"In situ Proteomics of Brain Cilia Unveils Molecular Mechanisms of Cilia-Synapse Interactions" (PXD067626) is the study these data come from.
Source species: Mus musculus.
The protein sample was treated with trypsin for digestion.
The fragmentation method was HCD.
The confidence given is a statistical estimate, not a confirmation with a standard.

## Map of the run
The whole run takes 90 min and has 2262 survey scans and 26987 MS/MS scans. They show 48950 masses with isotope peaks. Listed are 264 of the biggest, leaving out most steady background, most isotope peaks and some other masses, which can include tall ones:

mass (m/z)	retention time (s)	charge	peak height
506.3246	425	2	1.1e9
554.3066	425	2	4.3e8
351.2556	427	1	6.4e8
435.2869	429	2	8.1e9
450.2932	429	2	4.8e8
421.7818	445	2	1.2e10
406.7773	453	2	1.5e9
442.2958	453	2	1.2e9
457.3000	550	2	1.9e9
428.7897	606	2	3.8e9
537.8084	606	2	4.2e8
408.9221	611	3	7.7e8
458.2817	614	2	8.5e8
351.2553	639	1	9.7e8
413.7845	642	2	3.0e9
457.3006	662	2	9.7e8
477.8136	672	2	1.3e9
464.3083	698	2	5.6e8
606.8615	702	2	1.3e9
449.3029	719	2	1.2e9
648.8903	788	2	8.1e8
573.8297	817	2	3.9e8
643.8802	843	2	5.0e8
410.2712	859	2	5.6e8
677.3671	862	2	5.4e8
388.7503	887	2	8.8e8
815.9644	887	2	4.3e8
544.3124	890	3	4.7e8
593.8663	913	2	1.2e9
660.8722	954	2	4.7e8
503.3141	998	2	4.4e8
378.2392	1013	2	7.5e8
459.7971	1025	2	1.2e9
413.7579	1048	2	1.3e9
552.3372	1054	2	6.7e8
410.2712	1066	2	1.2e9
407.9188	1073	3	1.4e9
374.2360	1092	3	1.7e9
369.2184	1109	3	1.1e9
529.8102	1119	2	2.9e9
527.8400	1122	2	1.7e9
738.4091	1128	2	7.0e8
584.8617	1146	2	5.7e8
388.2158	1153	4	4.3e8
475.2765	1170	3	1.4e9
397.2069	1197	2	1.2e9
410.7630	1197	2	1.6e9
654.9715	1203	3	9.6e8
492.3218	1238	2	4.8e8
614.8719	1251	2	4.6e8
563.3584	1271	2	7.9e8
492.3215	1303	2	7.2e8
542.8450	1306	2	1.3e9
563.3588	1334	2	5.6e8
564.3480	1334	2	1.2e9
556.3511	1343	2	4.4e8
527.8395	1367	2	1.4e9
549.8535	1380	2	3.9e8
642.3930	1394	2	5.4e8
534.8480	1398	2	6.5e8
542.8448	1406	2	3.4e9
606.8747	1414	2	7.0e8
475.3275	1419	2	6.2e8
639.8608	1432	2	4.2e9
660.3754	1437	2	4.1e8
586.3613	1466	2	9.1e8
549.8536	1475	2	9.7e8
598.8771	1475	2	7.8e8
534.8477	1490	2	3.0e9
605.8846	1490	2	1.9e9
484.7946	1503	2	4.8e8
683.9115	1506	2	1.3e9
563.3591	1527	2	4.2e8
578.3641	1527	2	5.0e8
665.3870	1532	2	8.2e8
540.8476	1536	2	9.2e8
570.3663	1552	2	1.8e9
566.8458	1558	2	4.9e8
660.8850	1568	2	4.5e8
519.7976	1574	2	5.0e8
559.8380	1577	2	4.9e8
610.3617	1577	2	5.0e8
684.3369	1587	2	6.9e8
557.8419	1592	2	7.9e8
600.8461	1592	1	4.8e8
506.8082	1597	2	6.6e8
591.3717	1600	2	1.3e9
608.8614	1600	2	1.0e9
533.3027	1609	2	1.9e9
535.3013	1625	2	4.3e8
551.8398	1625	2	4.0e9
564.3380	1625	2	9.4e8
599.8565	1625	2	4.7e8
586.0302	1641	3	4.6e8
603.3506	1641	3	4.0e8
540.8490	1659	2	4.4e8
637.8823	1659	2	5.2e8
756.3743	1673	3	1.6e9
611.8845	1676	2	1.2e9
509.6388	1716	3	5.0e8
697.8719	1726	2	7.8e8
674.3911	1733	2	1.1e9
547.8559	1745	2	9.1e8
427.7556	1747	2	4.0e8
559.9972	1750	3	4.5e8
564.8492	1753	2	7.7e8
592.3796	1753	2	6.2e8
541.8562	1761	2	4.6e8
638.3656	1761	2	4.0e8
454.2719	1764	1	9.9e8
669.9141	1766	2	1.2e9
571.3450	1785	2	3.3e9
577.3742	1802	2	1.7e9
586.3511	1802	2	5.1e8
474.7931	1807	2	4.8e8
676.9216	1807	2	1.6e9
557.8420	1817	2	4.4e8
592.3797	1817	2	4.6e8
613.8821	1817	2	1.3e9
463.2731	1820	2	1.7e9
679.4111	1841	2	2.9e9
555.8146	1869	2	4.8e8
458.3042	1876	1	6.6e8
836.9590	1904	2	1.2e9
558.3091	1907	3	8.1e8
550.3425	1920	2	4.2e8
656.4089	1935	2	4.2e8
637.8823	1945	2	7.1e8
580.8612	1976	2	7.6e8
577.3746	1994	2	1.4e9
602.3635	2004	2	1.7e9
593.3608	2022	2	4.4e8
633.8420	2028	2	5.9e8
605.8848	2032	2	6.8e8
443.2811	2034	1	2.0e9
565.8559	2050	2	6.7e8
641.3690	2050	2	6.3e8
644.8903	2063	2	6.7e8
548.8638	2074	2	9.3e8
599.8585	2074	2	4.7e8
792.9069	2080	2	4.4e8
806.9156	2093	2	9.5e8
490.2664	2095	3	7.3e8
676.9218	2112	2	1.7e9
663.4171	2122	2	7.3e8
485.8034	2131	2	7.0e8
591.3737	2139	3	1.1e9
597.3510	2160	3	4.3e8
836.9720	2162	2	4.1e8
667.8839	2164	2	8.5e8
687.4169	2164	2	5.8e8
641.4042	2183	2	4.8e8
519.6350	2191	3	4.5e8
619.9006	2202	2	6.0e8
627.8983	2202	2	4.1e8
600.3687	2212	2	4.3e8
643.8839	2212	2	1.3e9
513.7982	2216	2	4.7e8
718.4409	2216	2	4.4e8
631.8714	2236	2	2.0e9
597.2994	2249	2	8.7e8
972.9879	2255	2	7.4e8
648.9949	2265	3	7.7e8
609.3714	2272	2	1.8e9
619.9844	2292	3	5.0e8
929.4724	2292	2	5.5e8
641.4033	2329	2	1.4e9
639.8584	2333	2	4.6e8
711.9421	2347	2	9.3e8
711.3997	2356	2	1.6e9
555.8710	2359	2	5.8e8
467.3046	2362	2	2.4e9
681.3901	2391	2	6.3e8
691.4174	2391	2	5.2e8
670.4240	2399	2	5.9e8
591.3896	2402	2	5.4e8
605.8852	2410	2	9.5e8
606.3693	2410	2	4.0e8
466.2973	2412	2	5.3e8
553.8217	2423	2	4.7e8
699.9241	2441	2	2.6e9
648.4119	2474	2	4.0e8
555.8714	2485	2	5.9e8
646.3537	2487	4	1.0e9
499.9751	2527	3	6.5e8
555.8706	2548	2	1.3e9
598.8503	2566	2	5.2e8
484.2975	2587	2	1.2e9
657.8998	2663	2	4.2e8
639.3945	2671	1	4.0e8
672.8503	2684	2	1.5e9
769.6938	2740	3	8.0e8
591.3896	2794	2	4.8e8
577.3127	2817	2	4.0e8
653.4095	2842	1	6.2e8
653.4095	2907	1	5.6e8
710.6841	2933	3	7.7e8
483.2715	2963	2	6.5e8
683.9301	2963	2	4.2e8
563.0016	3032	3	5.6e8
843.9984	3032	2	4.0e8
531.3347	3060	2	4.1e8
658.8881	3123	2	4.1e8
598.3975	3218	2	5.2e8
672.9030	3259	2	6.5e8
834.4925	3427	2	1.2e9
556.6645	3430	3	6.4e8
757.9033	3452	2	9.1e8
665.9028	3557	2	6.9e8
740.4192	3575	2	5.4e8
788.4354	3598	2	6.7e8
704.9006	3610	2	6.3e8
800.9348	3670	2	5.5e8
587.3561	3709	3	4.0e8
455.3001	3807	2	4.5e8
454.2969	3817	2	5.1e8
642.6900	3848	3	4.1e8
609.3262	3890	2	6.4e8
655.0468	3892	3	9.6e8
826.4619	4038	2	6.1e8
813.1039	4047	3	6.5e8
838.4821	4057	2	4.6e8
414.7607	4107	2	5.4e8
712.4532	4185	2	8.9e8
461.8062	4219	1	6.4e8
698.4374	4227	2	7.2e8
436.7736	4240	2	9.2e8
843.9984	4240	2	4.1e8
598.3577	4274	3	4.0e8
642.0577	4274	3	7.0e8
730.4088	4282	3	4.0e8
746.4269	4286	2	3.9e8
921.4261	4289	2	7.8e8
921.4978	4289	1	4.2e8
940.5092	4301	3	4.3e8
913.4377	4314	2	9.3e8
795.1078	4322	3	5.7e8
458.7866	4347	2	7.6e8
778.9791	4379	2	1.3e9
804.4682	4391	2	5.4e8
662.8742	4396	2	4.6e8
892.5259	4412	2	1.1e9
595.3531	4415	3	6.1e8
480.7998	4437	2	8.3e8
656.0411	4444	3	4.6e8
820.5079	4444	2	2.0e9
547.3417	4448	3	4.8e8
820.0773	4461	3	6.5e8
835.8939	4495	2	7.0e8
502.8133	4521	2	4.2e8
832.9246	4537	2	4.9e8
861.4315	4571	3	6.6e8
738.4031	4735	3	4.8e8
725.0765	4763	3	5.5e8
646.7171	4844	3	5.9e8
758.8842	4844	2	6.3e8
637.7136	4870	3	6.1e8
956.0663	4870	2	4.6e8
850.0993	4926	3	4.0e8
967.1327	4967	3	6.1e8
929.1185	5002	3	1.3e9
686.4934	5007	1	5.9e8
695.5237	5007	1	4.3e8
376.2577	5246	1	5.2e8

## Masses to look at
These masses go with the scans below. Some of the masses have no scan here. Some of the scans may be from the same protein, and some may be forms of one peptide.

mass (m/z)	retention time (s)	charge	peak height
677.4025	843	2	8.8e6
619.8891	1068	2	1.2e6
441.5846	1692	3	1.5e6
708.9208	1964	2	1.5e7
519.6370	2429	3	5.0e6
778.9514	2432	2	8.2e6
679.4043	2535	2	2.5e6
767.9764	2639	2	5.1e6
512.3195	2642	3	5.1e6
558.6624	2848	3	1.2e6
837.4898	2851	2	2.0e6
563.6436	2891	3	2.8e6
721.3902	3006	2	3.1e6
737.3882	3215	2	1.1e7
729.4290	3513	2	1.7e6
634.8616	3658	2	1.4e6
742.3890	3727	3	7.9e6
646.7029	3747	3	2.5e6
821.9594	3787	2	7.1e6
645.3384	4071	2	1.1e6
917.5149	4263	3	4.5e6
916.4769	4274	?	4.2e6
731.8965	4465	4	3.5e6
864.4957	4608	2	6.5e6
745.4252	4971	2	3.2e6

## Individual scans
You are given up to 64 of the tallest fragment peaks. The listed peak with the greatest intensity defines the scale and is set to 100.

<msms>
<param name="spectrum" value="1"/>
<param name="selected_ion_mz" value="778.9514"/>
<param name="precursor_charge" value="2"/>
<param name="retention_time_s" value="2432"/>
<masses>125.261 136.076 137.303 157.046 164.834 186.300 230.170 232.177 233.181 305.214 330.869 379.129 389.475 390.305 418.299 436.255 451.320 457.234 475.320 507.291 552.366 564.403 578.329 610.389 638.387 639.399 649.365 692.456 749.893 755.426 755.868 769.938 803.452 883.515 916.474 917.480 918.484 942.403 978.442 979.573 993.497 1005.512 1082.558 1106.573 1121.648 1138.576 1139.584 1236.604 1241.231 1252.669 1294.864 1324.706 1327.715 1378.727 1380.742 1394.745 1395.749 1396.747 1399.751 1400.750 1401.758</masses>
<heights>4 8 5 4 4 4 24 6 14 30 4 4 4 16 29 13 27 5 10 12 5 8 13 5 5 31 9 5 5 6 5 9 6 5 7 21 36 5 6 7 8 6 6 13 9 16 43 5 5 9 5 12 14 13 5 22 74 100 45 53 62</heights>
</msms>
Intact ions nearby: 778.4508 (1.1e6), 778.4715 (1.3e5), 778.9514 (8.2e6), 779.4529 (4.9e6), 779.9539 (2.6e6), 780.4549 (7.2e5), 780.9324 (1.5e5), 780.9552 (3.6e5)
Ranked matches:
1. [TMTpro]-MAAAESQLK[TMTpro] (high)
Source protein: Talin-2 (Tln2, Q71LX4)
Annotated peaks:
  305.214 intact tag
  436.255 b1
  451.320 y1
  507.291 b2
  564.403 y2
  578.329 b3
  649.365 b4
  692.456 y3
  769.938 precursor-H2O 2+
  979.573 y6
  993.497 b7
  1106.573 b8
  1121.648 y8

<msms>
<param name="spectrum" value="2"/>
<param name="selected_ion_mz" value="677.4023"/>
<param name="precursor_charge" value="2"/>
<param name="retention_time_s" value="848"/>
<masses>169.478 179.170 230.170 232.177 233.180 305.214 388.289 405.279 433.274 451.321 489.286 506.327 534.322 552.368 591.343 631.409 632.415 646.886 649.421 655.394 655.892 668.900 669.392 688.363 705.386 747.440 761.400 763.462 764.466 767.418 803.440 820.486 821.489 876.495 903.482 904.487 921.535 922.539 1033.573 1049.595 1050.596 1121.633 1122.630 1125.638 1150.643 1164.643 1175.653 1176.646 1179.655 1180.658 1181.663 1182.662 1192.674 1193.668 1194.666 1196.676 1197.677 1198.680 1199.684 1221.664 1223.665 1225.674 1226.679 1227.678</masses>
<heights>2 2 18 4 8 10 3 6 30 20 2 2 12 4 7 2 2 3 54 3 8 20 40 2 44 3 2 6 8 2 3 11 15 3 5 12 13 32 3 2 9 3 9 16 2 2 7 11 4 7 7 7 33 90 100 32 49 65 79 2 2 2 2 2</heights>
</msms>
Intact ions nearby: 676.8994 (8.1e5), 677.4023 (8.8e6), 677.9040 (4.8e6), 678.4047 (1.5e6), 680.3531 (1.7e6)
Ranked matches:
1. [TMTpro]-QTGNPTK[TMTpro] (very high)
Source protein: Prenylcysteine oxidase 1 (Pcyox1, Q9CQF9)
Annotated peaks:
  305.214 intact tag
  405.279 a1
  433.274 b1
  451.321 y1
  506.327 a2
  534.322 b2
  552.368 y2
  591.343 b3
  631.409 y3-H2O
  649.421 y3
  688.363 b4-NH3
  705.386 b4
  763.462 y4
  820.486 y5
  903.482 b6
  921.535 y6

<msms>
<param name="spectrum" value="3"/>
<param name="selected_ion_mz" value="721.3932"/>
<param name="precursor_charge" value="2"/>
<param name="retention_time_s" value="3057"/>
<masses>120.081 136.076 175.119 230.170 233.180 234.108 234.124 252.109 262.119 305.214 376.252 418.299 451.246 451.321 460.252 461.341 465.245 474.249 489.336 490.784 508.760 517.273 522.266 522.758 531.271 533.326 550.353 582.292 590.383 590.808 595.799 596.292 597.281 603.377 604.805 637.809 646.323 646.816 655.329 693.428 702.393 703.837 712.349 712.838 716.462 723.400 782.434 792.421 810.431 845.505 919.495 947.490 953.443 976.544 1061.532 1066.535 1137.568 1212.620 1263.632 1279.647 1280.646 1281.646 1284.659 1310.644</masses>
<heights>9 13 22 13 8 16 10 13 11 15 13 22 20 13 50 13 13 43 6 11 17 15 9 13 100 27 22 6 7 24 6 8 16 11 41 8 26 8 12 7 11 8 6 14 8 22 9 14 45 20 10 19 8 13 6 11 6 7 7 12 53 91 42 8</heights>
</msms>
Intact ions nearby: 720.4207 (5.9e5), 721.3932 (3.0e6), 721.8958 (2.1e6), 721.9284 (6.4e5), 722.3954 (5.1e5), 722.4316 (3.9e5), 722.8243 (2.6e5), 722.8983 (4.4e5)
Ranked matches:
1. [TMTpro]-AINIEMYQR (high)
Source protein: RUN and FYVE domain-containing protein 2 (Rufy2, Q8R4C2)
Annotated peaks:
  136.076 Imm-Y
  175.119 y1
  305.214 intact tag
  376.252 b1
  461.341 a2
  489.336 b2
  597.281 y4
  603.377 b3
  716.462 b4
  845.505 b5
  953.443 y7
  976.544 b6
  1066.535 y8

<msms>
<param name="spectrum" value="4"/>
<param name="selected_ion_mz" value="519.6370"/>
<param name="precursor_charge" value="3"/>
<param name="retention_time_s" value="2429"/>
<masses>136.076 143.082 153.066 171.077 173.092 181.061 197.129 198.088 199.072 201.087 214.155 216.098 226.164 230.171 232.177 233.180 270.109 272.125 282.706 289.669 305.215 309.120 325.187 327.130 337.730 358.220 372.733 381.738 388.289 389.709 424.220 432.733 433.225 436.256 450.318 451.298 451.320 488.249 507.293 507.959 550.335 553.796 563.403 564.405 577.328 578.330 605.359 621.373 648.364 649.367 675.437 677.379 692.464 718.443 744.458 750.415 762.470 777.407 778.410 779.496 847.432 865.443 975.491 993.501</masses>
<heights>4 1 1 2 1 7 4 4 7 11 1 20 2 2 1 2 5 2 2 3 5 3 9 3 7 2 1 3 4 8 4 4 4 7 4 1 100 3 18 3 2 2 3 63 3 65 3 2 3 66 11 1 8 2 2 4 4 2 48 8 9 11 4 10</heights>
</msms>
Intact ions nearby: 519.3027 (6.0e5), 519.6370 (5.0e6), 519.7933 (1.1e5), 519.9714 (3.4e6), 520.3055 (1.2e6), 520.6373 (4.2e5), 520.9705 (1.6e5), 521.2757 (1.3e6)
Same neutral mass as scan 1, at another charge and at about the same time. The peaks in common include scan 1's b1, b2, b3, b4, b7, y1, y2 and y3.
Ranked matches:
1. [TMTpro]-MAAAESQLK[TMTpro] (very high)
Source protein: Talin-2 (Tln2, Q71LX4)
Annotated peaks:
  143.082 int. AA
  173.092 int. AE-CO
  198.088 int. SQ-H2O
  201.087 int. AE
  216.098 int. SQ
  226.164 y1 2+
  272.125 int. AAE
  282.706 y2 2+
  305.215 intact tag
  381.738 y4-NH3 2+
  436.256 b1
  451.320 y1
  507.293 b2
  550.335 a3
  564.405 y2
  578.330 b3
  621.373 a4
  649.367 b4
  675.437 y3-NH3
  692.464 y3
  750.415 a5
  762.470 y4-NH3
  778.410 b5
  779.496 y4
  847.432 b6-H2O
  865.443 b6
  975.491 b7-H2O
  993.501 b7

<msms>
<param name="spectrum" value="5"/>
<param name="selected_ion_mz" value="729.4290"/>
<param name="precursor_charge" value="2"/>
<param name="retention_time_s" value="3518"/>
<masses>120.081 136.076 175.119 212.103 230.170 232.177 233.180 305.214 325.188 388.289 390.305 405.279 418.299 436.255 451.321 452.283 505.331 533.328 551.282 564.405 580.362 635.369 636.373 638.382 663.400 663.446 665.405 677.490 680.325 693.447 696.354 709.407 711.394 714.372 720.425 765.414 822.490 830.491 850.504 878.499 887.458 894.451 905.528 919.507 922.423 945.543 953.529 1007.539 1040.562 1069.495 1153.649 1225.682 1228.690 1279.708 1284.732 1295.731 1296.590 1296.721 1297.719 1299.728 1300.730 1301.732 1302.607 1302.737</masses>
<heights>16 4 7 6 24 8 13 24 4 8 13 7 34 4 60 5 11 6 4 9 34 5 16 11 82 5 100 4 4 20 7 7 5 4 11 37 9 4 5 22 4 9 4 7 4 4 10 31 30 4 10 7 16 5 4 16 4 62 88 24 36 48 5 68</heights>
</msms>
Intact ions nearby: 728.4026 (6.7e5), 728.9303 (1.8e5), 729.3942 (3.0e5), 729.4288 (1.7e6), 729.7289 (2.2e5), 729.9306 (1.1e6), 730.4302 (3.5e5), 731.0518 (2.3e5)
Ranked matches:
1. [TMTpro]-LSMEIEK[TMTpro] (very high)
Source protein: Merlin (Nf2, P46662)
Annotated peaks:
  305.214 intact tag
  390.305 a1
  418.299 b1
  451.321 y1
  505.331 b2
  580.362 y2
  636.373 b3
  693.447 y3
  720.425 precursor-H2O 2+
  765.414 b4
  822.490 y4
  850.504 a5
  878.499 b5
  953.529 y5
  1007.539 b6
  1040.562 y6

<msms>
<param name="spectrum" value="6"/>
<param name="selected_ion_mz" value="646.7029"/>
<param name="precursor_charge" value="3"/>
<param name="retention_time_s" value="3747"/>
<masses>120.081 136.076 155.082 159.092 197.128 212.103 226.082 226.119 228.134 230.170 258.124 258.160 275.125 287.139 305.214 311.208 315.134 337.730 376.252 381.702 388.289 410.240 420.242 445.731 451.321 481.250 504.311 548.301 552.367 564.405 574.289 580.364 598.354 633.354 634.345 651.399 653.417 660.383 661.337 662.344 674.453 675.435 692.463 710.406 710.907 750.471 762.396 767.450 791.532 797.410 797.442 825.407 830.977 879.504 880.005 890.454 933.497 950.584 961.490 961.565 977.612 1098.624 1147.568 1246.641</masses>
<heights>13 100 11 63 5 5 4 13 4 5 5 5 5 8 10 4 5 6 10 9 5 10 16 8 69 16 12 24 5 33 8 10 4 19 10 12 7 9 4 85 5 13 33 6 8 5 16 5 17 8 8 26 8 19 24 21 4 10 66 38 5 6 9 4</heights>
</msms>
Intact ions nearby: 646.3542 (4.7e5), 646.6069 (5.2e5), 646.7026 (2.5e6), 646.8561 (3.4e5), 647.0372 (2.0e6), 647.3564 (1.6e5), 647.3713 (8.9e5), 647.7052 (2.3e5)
Ranked matches:
1. [TMTpro]-AQEEQAWVQLK[TMTpro] (very high)
Source protein: Small ribosomal subunit protein mS26 (Mrps26, Q80ZS3)
Annotated peaks:
  159.092 Imm-W
  305.214 intact tag
  376.252 b1
  451.321 y1
  504.311 b2
  564.405 y2
  633.354 b3
  674.453 y3-H2O
  675.435 y3-NH3
  692.463 y3
  762.396 b4
  791.532 y4
  890.454 b5
  933.497 a6
  961.490 b6
  977.612 y5
  1147.568 b7
  1246.641 b8

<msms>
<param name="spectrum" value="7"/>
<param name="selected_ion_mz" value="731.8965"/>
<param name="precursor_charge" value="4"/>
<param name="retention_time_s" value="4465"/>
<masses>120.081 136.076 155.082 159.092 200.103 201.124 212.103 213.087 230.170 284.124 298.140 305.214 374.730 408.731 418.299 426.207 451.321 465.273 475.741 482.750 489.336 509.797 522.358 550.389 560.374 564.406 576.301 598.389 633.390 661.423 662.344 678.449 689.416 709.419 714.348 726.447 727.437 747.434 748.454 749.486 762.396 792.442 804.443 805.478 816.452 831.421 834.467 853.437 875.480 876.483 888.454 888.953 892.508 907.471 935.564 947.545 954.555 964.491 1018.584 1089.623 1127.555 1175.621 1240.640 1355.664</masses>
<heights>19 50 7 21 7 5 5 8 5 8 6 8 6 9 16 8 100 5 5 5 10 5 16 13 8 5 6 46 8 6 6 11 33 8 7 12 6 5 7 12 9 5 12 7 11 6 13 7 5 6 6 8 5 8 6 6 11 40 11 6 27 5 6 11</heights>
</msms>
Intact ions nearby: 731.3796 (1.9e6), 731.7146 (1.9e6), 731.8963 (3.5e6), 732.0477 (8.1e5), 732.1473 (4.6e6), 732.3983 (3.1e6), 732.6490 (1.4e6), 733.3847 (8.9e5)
Ranked matches:
1. [TMTpro]-LSQNSLAAQEEGSLGEAWAQVK[TMTpro] (very high)
Source protein: Growth arrest-specific protein 7 (Gas7, F6QB26)
Annotated peaks:
  159.092 Imm-W
  305.214 intact tag
  418.299 b1
  451.321 y1
  550.389 y2
  633.390 b3
  661.423 y3-NH3
  678.449 y3
  747.434 b4
  749.486 y4
  816.452 b5-H2O
  834.467 b5
  935.564 y5
  947.545 b6
  1018.584 b7
  1089.623 b8

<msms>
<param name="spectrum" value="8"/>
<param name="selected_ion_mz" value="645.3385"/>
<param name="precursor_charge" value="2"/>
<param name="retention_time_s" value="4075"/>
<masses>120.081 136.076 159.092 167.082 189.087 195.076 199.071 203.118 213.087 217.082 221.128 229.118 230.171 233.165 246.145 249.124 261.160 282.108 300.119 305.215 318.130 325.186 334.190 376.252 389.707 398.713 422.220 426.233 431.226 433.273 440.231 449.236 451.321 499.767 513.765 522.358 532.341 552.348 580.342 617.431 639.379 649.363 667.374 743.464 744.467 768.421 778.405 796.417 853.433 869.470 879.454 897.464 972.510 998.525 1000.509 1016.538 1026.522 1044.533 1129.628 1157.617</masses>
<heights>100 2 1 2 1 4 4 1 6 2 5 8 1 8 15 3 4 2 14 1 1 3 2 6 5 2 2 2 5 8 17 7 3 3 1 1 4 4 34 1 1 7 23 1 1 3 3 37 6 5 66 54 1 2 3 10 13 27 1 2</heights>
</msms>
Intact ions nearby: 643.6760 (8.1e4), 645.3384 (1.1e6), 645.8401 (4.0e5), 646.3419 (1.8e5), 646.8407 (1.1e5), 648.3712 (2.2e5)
Ranked matches:
1. [TMTpro]-AGFSETFLN (very high)
Source protein: Prenylcysteine oxidase 1 (Pcyox1, Q9CQF9)
Annotated peaks:
  120.081 Imm-F
  189.087 int. SE-CO
  199.071 int. SE-H2O
  217.082 int. SE
  221.128 int. TF-CO
  229.118 y2-NH3
  233.165 int. FL-CO
  246.145 y2
  249.124 int. TF
  261.160 int. FL
  300.119 int. SET-H2O
  305.215 intact tag
  318.130 int. SET
  376.252 b1
  433.273 b2
  552.348 a3
  580.342 b3
  639.379 a4
  649.363 b4-H2O
  667.374 b4
  768.421 a5
  778.405 b5-H2O
  796.417 b5
  869.470 a6
  879.454 b6-H2O
  897.464 b6
  1016.538 a7
  1026.522 b7-H2O
  1044.533 b7
  1129.628 a8
  1157.617 b8

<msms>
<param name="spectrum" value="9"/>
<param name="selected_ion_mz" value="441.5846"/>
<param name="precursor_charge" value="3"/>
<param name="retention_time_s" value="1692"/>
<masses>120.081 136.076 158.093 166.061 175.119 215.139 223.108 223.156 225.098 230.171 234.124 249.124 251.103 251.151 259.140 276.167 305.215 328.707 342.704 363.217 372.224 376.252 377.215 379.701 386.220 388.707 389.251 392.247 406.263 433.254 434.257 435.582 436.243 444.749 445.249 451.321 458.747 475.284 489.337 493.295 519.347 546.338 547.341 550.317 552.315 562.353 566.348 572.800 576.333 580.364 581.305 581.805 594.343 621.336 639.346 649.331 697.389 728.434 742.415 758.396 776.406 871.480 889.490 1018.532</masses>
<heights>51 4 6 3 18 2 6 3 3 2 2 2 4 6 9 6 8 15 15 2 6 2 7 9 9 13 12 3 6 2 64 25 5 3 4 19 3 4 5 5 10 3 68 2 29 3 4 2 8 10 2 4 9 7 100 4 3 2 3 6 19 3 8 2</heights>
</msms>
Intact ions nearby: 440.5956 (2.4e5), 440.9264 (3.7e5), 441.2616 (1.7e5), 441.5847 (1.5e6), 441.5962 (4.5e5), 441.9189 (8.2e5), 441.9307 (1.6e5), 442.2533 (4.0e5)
Ranked matches:
1. [TMTpro]-ELHSYLTR (very high)
Source protein: E3 ubiquitin-protein ligase CHIP (Stub1, Q9WUD1)
Annotated peaks:
  136.076 Imm-Y
  158.093 y1-NH3
  175.119 y1
  215.139 int. LT
  223.108 int. SY-CO
  223.156 int. LH-CO
  225.098 int. HS
  251.103 int. SY
  251.151 int. LH
  259.140 y2-NH3
  276.167 y2
  305.215 intact tag
  342.704 b3 2+
  372.224 y3-NH3
  377.215 b4-H2O 2+
  379.701 y6-H2O 2+
  386.220 b4 2+
  388.707 y6 2+
  389.251 y3
  406.263 a1
  434.257 b1
  435.582 precursor-H2O 3+
  436.243 y7-H2O 2+
  445.249 y7 2+
  458.747 b5-H2O 2+
  519.347 a2
  547.341 b2
  552.315 y4
  621.336 y5-H2O
  639.346 y5
  758.396 y6-H2O
  776.406 y6
  871.480 y7-H2O
  889.490 y7

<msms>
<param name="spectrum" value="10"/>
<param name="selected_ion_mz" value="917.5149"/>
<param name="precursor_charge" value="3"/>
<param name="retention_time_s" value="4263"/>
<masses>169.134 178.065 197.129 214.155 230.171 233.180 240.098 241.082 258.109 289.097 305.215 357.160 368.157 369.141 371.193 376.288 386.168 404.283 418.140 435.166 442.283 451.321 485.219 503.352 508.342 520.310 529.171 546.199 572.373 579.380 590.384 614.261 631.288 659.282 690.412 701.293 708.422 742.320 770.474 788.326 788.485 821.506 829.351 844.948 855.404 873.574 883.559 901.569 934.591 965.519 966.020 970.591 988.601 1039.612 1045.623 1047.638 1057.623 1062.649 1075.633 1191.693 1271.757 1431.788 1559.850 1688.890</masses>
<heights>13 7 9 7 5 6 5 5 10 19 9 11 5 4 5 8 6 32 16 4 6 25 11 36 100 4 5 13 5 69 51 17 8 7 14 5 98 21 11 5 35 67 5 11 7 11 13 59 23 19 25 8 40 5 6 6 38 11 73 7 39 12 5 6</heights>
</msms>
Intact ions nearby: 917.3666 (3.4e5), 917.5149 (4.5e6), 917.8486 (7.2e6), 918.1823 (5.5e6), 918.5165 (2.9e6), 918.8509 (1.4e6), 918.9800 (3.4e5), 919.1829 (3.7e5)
Ranked matches:
1. [TMTpro]-VVSPTISSPVC[Carbamidomethyl]QEQLIEAGK[TMTpro] (very high)
Source protein: Talin-2 (Tln2, Q71LX4)
Annotated peaks:
  169.134 int. PV-CO
  197.129 int. PV
  240.098 int. QE-H2O
  258.109 int. QE
  289.097 int. C[Carbamidomethyl]Q
  305.215 intact tag
  357.160 int. PVC[Carbamidomethyl]
  368.157 int. QEQ-H2O
  371.193 int. EQL
  376.288 a1
  386.168 int. QEQ
  404.283 b1
  418.140 int. C[Carbamidomethyl]QE
  451.321 y1
  485.219 int. PVC[Carbamidomethyl]Q
  503.352 b2
  508.342 y2
  546.199 int. C[Carbamidomethyl]QEQ
  572.373 b3-H2O
  579.380 y3
  590.384 b3
  614.261 int. PVC[Carbamidomethyl]QE
  690.412 y4-H2O
  708.422 y4
  742.320 int. PVC[Carbamidomethyl]QEQ
  770.474 b5-H2O
  788.485 b5
  821.506 y5
  873.574 a6
  883.559 b6-H2O
  901.569 b6
  934.591 y6
  970.591 b7-H2O
  988.601 b7
  1045.623 y7-NH3
  1047.638 a8
  1057.623 b8-H2O
  1062.649 y7
  1075.633 b8
  1191.693 y8
  1271.757 b10
  1431.788 b11
  1559.850 b12
  1688.890 b13

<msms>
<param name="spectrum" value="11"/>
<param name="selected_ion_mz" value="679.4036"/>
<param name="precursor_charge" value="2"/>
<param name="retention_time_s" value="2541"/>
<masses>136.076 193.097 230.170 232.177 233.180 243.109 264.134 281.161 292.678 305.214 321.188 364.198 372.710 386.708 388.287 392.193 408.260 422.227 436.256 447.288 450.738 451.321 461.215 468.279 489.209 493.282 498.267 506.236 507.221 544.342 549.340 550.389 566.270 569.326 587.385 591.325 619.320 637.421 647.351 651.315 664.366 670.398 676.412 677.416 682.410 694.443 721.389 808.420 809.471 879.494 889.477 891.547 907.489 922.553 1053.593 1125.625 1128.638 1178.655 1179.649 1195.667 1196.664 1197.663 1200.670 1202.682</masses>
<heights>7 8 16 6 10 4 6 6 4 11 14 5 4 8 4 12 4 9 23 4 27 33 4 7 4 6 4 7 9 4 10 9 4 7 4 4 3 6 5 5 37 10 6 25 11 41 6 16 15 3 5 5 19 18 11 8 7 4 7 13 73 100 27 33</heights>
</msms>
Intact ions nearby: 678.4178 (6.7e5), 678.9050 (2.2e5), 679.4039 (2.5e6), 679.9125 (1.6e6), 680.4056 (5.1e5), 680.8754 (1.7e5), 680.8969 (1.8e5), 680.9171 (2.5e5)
Ranked matches:
1. [TMTpro]-MLDGSVK[TMTpro] (very high)
Source protein: Talin-2 (Tln2, Q71LX4)
Annotated peaks:
  305.214 intact tag
  408.260 a1
  436.256 b1
  451.321 y1
  549.340 b2
  550.389 y2
  637.421 y3
  664.366 b3
  670.398 precursor-H2O 2+
  677.416 y4-NH3
  694.443 y4
  721.389 b4
  808.420 b5
  809.471 y5
  879.494 a6
  889.477 b6-H2O
  907.489 b6
  922.553 y6

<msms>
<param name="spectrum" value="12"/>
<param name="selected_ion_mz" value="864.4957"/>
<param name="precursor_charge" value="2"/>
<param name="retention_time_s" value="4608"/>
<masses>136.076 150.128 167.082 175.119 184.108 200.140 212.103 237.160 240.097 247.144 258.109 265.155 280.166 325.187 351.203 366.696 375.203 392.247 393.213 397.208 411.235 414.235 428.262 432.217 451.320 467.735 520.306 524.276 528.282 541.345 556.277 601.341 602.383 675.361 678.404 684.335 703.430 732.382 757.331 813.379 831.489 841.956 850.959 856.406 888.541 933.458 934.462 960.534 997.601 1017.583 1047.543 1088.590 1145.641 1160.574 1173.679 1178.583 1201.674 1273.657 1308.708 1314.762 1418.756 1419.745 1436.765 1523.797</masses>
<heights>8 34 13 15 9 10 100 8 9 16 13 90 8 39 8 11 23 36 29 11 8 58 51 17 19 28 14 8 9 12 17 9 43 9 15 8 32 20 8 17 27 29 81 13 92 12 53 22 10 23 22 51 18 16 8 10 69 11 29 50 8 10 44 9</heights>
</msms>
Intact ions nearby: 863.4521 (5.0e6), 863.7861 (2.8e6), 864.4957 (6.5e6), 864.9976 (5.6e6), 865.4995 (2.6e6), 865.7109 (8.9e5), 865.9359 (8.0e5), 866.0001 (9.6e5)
Ranked matches:
1. [TMTpro]-SPLTQEQLIPNLA (very high)
Source protein: E3 ubiquitin-protein ligase CHIP (Stub1, Q9WUD1)
Annotated peaks:
  325.187 int. IPN
  392.247 b1
  397.208 y4-NH3
  414.235 y4
  602.383 b3
  703.430 b4
  831.489 b5
  960.534 b6
  1088.590 b7
  1173.679 a8
  1201.674 b8
  1314.762 b9

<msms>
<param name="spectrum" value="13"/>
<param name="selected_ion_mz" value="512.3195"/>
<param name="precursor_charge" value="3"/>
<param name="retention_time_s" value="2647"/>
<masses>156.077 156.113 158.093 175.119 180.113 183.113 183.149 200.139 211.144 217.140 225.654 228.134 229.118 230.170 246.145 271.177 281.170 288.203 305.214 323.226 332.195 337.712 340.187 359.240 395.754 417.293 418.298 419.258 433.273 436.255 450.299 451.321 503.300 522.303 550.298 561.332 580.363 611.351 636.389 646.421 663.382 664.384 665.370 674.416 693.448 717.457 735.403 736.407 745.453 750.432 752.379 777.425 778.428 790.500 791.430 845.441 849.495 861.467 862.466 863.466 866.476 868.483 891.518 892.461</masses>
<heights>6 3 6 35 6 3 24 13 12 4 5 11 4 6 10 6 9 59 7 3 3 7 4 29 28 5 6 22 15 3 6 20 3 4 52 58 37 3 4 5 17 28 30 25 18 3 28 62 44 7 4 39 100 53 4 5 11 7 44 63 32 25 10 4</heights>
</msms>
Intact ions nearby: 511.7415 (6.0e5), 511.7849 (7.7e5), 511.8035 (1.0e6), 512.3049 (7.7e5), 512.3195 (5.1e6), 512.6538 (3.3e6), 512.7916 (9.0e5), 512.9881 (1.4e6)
Ranked matches:
1. [TMTpro]-QQLAPLEK[TMTpro] (very high)
Source protein: Calcium uniporter protein, mitochondrial (Mcu, Q3UMR5)
Annotated peaks:
  305.214 intact tag
  340.187 int. PLE
  395.754 y4 2+
  433.273 b1
  451.321 y1
  561.332 b2
  580.363 y2
  646.421 a3
  674.416 b3
  693.448 y3
  717.457 a4
  745.453 b4
  790.500 y4

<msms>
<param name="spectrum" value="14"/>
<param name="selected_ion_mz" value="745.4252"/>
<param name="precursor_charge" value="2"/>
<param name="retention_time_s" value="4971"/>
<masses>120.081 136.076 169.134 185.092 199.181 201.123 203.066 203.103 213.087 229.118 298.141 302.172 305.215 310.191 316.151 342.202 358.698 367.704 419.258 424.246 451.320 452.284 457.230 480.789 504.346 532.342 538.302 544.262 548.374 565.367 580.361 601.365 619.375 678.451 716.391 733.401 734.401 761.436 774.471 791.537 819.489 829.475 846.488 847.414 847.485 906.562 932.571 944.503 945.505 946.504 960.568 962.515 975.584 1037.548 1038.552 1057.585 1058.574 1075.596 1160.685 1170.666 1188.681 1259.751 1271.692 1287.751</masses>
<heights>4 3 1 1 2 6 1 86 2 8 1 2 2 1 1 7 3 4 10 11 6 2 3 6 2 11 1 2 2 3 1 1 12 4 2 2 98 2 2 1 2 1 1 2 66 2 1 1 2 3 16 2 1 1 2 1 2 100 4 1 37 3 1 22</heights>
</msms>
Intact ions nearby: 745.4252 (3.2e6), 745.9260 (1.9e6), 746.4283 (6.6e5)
Ranked matches:
1. [TMTpro]-NLSDLIDLVPS (very high)
Source protein: F-actin-capping protein subunit beta (Capzb, P47757)
Annotated peaks:
  185.092 y2-H2O
  201.123 int. LS
  203.066 int. SD
  203.103 y2
  229.118 int. DL
  298.141 int. LSD-H2O
  302.172 y3
  305.215 intact tag
  316.151 int. LSD
  342.202 int. DLI
  419.258 b1
  457.230 int. DLID
  504.346 a2
  532.342 b2
  601.365 b3-H2O
  619.375 b3
  716.391 b4-H2O
  734.401 b4
  819.489 a5
  829.475 b5-H2O
  847.485 b5
  932.571 a6
  960.568 b6
  1057.585 b7-H2O
  1058.574 b7-NH3
  1075.596 b7
  1160.685 a8
  1170.666 b8-H2O
  1188.681 b8
  1259.751 a9
  1287.751 b9

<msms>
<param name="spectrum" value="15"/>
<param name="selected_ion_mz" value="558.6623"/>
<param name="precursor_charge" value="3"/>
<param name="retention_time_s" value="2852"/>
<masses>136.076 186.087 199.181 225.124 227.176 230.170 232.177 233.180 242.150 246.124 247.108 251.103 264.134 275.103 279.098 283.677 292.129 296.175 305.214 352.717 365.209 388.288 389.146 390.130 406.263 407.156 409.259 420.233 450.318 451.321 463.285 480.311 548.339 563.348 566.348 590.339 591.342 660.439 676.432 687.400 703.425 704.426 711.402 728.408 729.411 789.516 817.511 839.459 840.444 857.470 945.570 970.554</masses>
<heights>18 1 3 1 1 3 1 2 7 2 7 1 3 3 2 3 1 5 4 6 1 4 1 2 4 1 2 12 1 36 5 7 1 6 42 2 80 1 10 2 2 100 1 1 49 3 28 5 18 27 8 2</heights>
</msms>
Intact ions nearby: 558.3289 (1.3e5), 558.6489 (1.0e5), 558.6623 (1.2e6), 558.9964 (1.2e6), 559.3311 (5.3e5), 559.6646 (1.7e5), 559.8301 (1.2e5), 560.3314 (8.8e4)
Ranked matches:
1. [TMTpro]-TGQLIQYDK[TMTpro] (very high)
Source protein: Probable E3 ubiquitin-protein ligase HERC4 (Herc4, Q6PAV2)
Annotated peaks:
  136.076 Imm-Y
  186.087 int. GQ
  199.181 int. LI-CO
  227.176 int. LI
  242.150 int. QL
  251.103 int. YD-CO
  264.134 int. QY-CO
  279.098 int. YD
  283.677 y2 2+
  292.129 int. QY
  305.214 intact tag
  365.209 y3 2+
  406.263 b1
  407.156 int. QYD
  420.233 y4-H2O 2+
  451.321 y1
  463.285 b2
  548.339 y2-H2O
  563.348 a3
  566.348 y2
  591.342 b3
  676.432 a4
  687.400 b4-NH3
  704.426 b4
  711.402 y3-H2O
  729.411 y3
  789.516 a5
  817.511 b5
  839.459 y4-H2O
  840.444 y4-NH3
  857.470 y4
  945.570 b6
  970.554 y5

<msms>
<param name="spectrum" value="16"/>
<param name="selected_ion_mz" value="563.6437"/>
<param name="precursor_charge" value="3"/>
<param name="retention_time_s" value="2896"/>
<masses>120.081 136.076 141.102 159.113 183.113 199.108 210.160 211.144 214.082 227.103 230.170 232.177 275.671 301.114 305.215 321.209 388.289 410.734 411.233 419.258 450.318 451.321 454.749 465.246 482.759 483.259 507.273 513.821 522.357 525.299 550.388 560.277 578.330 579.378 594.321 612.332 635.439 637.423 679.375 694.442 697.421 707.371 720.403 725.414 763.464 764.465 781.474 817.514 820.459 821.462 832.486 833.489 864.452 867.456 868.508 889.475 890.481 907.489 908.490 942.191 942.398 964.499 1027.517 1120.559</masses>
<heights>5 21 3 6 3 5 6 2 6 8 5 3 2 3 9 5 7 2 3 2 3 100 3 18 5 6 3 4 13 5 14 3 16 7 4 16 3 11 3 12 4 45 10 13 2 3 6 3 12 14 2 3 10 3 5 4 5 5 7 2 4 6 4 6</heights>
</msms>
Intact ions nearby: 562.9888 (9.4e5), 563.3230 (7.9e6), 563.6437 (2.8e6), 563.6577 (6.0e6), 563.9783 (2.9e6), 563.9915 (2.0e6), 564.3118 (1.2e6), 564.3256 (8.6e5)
Ranked matches: unknown

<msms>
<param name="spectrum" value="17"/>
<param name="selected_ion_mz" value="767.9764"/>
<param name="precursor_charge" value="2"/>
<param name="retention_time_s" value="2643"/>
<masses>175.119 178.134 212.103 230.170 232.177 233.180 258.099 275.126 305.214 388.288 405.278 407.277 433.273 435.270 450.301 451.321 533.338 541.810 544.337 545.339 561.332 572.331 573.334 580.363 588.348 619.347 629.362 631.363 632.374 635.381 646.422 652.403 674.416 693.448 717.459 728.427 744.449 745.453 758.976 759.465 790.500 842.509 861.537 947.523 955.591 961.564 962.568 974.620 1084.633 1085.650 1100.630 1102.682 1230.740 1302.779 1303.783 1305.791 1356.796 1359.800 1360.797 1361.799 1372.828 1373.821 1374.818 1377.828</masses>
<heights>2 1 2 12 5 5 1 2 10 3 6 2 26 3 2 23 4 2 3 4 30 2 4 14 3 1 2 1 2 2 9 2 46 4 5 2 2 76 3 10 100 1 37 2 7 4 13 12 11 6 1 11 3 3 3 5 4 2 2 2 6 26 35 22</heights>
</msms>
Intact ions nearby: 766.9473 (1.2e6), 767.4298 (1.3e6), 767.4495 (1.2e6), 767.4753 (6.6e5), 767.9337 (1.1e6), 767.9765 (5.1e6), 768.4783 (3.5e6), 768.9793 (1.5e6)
The same neutral mass as scan 13, at another charge and at about the same time. Shared peaks include scan 13's b1, b2, b3, b4, y1, y2, y3 and y4.
Ranked matches:
1. [TMTpro]-QQLAPLEK[TMTpro] (very high)
Source protein: Calcium uniporter protein, mitochondrial (Mcu, Q3UMR5)
Annotated peaks:
  305.214 intact tag
  405.278 a1
  433.273 b1
  451.321 y1
  533.338 a2
  561.332 b2
  580.363 y2
  646.422 a3
  674.416 b3
  693.448 y3
  717.459 a4
  728.427 b4-NH3
  745.453 b4
  758.976 precursor-H2O 2+
  759.465 precursor-NH3 2+
  790.500 y4
  842.509 b5
  861.537 y5
  955.591 b6
  974.620 y6
  1084.633 b7
  1085.650 y7-NH3
  1102.682 y7

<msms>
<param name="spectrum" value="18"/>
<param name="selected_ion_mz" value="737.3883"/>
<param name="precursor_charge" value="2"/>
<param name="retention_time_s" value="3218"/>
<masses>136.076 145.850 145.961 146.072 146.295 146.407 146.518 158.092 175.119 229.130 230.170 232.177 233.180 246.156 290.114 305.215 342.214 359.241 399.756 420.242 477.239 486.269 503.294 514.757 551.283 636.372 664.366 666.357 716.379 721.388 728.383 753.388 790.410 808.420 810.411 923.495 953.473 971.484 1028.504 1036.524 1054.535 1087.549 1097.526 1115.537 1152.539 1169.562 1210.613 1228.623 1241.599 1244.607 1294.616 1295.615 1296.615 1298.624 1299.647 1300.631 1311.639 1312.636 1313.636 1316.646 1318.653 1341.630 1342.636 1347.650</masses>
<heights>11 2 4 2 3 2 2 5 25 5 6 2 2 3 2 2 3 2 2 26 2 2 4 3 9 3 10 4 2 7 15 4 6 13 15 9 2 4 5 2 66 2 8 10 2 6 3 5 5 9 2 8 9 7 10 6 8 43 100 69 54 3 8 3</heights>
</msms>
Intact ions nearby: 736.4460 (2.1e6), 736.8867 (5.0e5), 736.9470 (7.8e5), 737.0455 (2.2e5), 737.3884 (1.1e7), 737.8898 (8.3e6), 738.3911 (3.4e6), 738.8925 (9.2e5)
Ranked matches:
1. [TMTpro]-DMLGSYGSLAR (very high)
Source protein: Proteasome subunit beta type-4 (Psmb4, P99026)
Annotated peaks:
  136.076 Imm-Y
  158.092 y1-NH3
  175.119 y1
  229.130 y2-NH3
  246.156 y2
  305.215 intact tag
  342.214 y3-NH3
  359.241 y3
  420.242 b1
  486.269 y5-NH3
  503.294 y5
  551.283 b2
  636.372 a3
  664.366 b3
  666.357 y6
  721.388 b4
  728.383 precursor-H2O 2+
  753.388 y7
  790.410 b5-H2O
  808.420 b5
  810.411 y8
  923.495 y9
  953.473 b6-H2O
  971.484 b6
  1028.504 b7
  1036.524 y10-H2O
  1054.535 y10
  1087.549 a8
  1097.526 b8-H2O
  1115.537 b8
  1210.613 b9-H2O
  1228.623 b9
  1299.647 b10

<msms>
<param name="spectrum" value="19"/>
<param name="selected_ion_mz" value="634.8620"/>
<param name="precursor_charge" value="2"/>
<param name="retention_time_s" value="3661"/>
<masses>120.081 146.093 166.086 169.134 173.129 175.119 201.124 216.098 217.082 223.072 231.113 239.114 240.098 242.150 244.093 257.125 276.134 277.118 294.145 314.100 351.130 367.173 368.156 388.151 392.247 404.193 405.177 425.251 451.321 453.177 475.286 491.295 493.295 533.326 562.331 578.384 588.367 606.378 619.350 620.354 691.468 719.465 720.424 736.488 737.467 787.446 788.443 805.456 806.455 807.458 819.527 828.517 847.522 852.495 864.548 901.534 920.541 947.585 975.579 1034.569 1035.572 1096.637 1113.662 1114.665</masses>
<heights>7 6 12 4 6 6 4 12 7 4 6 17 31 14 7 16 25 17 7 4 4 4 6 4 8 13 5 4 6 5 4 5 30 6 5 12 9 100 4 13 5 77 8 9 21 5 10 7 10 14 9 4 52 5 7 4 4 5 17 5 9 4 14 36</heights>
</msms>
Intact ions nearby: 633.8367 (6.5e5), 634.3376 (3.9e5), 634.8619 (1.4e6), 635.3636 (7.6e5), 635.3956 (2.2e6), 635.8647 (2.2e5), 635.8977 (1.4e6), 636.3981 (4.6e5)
Ranked matches:
1. [TMTpro]-STILQQQF (very high)
Source protein: Talin-2 (Tln2, Q71LX4)
Annotated peaks:
  120.081 Imm-F
  166.086 y1
  242.150 int. LQ
  257.125 int. QQ
  276.134 y2-H2O
  277.118 y2-NH3
  294.145 y2
  392.247 b1
  404.193 y3-H2O
  405.177 y3-NH3
  475.286 b2-H2O
  493.295 b2
  578.384 a3
  588.367 b3-H2O
  606.378 b3
  691.468 a4
  719.465 b4
  819.527 a5
  847.522 b5
  947.585 a6
  975.579 b6

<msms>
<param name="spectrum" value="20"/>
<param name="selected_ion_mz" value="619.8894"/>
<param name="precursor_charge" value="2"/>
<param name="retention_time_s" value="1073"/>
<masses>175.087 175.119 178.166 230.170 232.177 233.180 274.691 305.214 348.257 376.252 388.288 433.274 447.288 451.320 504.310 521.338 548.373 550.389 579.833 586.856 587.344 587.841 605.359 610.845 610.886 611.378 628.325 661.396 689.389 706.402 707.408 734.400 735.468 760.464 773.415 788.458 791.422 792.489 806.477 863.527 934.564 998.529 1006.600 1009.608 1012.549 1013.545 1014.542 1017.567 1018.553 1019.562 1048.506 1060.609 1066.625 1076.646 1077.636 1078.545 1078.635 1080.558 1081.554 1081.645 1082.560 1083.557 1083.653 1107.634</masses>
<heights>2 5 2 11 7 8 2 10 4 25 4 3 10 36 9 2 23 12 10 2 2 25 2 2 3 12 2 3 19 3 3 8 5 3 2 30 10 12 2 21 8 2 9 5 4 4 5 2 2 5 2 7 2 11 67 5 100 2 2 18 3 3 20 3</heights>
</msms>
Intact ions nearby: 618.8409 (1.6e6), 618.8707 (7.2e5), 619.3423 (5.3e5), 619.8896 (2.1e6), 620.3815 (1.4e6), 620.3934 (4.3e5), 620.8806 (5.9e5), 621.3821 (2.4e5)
Ranked matches:
1. [TMTpro]-AAGNAVK[TMTpro] (low)
Source protein: a variant or close relative of Talin-2 (Tln2, Q71LX4), if the peptide is right
Annotated peaks:
  305.214 intact tag
  348.257 a1
  376.252 b1
  447.288 b2
  451.320 y1
  504.310 b3
  550.389 y2
  610.886 precursor-H2O 2+
  611.378 precursor-NH3 2+
  661.396 a5
  689.389 b5
  735.468 y4
  760.464 a6
  788.458 b6
  792.489 y5
  863.527 y6

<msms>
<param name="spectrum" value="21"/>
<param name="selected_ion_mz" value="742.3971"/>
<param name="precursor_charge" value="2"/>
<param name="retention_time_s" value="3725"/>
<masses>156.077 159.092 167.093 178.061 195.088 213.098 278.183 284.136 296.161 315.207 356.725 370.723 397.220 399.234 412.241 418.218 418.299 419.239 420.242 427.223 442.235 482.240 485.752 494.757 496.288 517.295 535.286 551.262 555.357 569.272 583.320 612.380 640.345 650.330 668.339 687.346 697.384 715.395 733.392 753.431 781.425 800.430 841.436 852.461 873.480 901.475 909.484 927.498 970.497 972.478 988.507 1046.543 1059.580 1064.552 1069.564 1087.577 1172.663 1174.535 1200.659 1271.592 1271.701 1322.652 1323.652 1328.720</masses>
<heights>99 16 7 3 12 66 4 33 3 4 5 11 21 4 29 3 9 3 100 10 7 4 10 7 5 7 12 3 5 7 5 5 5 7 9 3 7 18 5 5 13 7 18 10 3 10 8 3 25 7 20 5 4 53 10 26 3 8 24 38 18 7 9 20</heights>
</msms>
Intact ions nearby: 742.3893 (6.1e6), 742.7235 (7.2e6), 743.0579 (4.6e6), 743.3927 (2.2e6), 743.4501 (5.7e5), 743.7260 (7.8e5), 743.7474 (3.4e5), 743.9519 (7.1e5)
Ranked matches:
1. [TMTpro]-DPPTWSVLAGH (very high)
Source protein: Talin-2 (Tln2, Q71LX4)
Annotated peaks:
  156.077 y1
  159.092 Imm-W
  195.088 y2-H2O
  213.098 y2
  284.136 y3
  296.161 int. PPT
  397.220 y4
  420.242 b1
  482.240 int. PPTW
  496.288 y5
  517.295 b2
  569.272 int. PPTWS
  583.320 y6
  668.339 int. PPTWSV
  697.384 b4-H2O
  715.395 b4
  733.392 precursor-H2O 2+
  873.480 a5
  901.475 b5
  970.497 b6-H2O
  988.507 b6
  1046.543 y10-H2O
  1059.580 a7
  1064.552 y10
  1069.564 b7-H2O
  1087.577 b7
  1172.663 a8
  1200.659 b8
  1271.701 b9
  1328.720 b10

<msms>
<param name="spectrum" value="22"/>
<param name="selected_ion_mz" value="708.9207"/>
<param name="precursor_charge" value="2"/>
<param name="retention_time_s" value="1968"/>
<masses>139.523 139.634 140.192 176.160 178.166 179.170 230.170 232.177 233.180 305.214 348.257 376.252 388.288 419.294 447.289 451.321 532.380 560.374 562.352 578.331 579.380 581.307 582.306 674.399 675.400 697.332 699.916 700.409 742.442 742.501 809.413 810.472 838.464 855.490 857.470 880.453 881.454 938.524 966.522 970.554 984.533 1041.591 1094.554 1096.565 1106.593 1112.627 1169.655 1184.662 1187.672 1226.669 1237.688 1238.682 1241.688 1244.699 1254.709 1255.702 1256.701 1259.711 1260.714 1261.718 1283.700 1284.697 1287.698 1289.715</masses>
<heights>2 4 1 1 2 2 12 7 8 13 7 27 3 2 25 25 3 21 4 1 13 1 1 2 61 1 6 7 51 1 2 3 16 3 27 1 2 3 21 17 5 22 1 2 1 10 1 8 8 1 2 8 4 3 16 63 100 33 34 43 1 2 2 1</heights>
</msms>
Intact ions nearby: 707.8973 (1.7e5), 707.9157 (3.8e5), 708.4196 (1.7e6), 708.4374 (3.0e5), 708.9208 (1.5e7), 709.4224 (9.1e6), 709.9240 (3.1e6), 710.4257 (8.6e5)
Ranked matches:
1. [TMTpro]-AAIDYQK[TMTpro] (very high)
Source protein: S-adenosylmethionine synthase isoform type-2 (Mat2a, Q3THS6)
Annotated peaks:
  305.214 intact tag
  348.257 a1
  376.252 b1
  419.294 a2
  447.289 b2
  451.321 y1
  532.380 a3
  560.374 b3
  562.352 y2-NH3
  579.380 y2
  675.400 b4
  699.916 precursor-H2O 2+
  700.409 precursor-NH3 2+
  742.442 y3
  810.472 a5
  838.464 b5
  857.470 y4
  938.524 a6
  966.522 b6
  970.554 y5
  1041.591 y6

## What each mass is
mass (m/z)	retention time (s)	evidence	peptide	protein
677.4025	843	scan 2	[TMTpro]-QTGNPTK[TMTpro]	Pcyox1
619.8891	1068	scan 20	[TMTpro]-AAGNAVK[TMTpro] (only a guess)	a variant or close relative of Tln2, if the peptide is right
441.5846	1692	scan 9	[TMTpro]-ELHSYLTR	Stub1
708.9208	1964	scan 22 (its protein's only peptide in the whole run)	[TMTpro]-AAIDYQK[TMTpro]	Mat2a (rests on one peptide)
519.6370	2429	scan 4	[TMTpro]-MAAAESQLK[TMTpro]	Tln2
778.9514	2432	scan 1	[TMTpro]-MAAAESQLK[TMTpro]	Tln2
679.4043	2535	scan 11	[TMTpro]-MLDGSVK[TMTpro]	Tln2
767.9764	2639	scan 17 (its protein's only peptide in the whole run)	[TMTpro]-QQLAPLEK[TMTpro]	Mcu (rests on one peptide)
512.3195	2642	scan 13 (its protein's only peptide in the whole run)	[TMTpro]-QQLAPLEK[TMTpro]	Mcu (rests on one peptide)
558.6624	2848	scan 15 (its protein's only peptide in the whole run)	[TMTpro]-TGQLIQYDK[TMTpro]	Herc4 (rests on one peptide)
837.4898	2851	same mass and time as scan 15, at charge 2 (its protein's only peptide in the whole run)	[TMTpro]-TGQLIQYDK[TMTpro]	Herc4 (rests on one peptide)
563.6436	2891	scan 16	unlabelled	-
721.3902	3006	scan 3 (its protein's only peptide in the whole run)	[TMTpro]-AINIEMYQR	Rufy2 (rests on one peptide)
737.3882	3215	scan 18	[TMTpro]-DMLGSYGSLAR	Psmb4
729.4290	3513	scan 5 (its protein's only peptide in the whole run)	[TMTpro]-LSMEIEK[TMTpro]	Nf2 (rests on one peptide)
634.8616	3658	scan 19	[TMTpro]-STILQQQF	Tln2
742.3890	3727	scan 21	[TMTpro]-DPPTWSVLAGH	Tln2
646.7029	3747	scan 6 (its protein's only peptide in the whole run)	[TMTpro]-AQEEQAWVQLK[TMTpro]	Mrps26 (rests on one peptide)
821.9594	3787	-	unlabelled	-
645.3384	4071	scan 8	[TMTpro]-AGFSETFLN	Pcyox1
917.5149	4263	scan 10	[TMTpro]-VVSPTISSPVC[Carbamidomethyl]QEQLIEAGK[TMTpro]	Tln2
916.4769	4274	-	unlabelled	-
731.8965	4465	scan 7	[TMTpro]-LSQNSLAAQEEGSLGEAWAQVK[TMTpro]	Gas7
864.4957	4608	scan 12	[TMTpro]-SPLTQEQLIPNLA	Stub1
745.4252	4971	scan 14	[TMTpro]-NLSDLIDLVPS	Capzb

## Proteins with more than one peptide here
- Scans 1, 4, 10, 11, 19 and 21: 5 peptides of Talin-2 (Tln2, Q71LX4). These scans cover residues 94-100, 433-440, 726-745, 1072-1080 and 1629-1639 of its 2375 residues. Scan 20 may belong here too.
- Scans 2 and 8: 2 peptides of Prenylcysteine oxidase 1 (Pcyox1, Q9CQF9). These scans cover residues 206-214 and 285-291 of its 505 residues.
- Scans 9 and 12: 2 peptides of E3 ubiquitin-protein ligase CHIP (Stub1, Q9WUD1). These scans cover residues 161-168 and 274-286 of its 304 residues.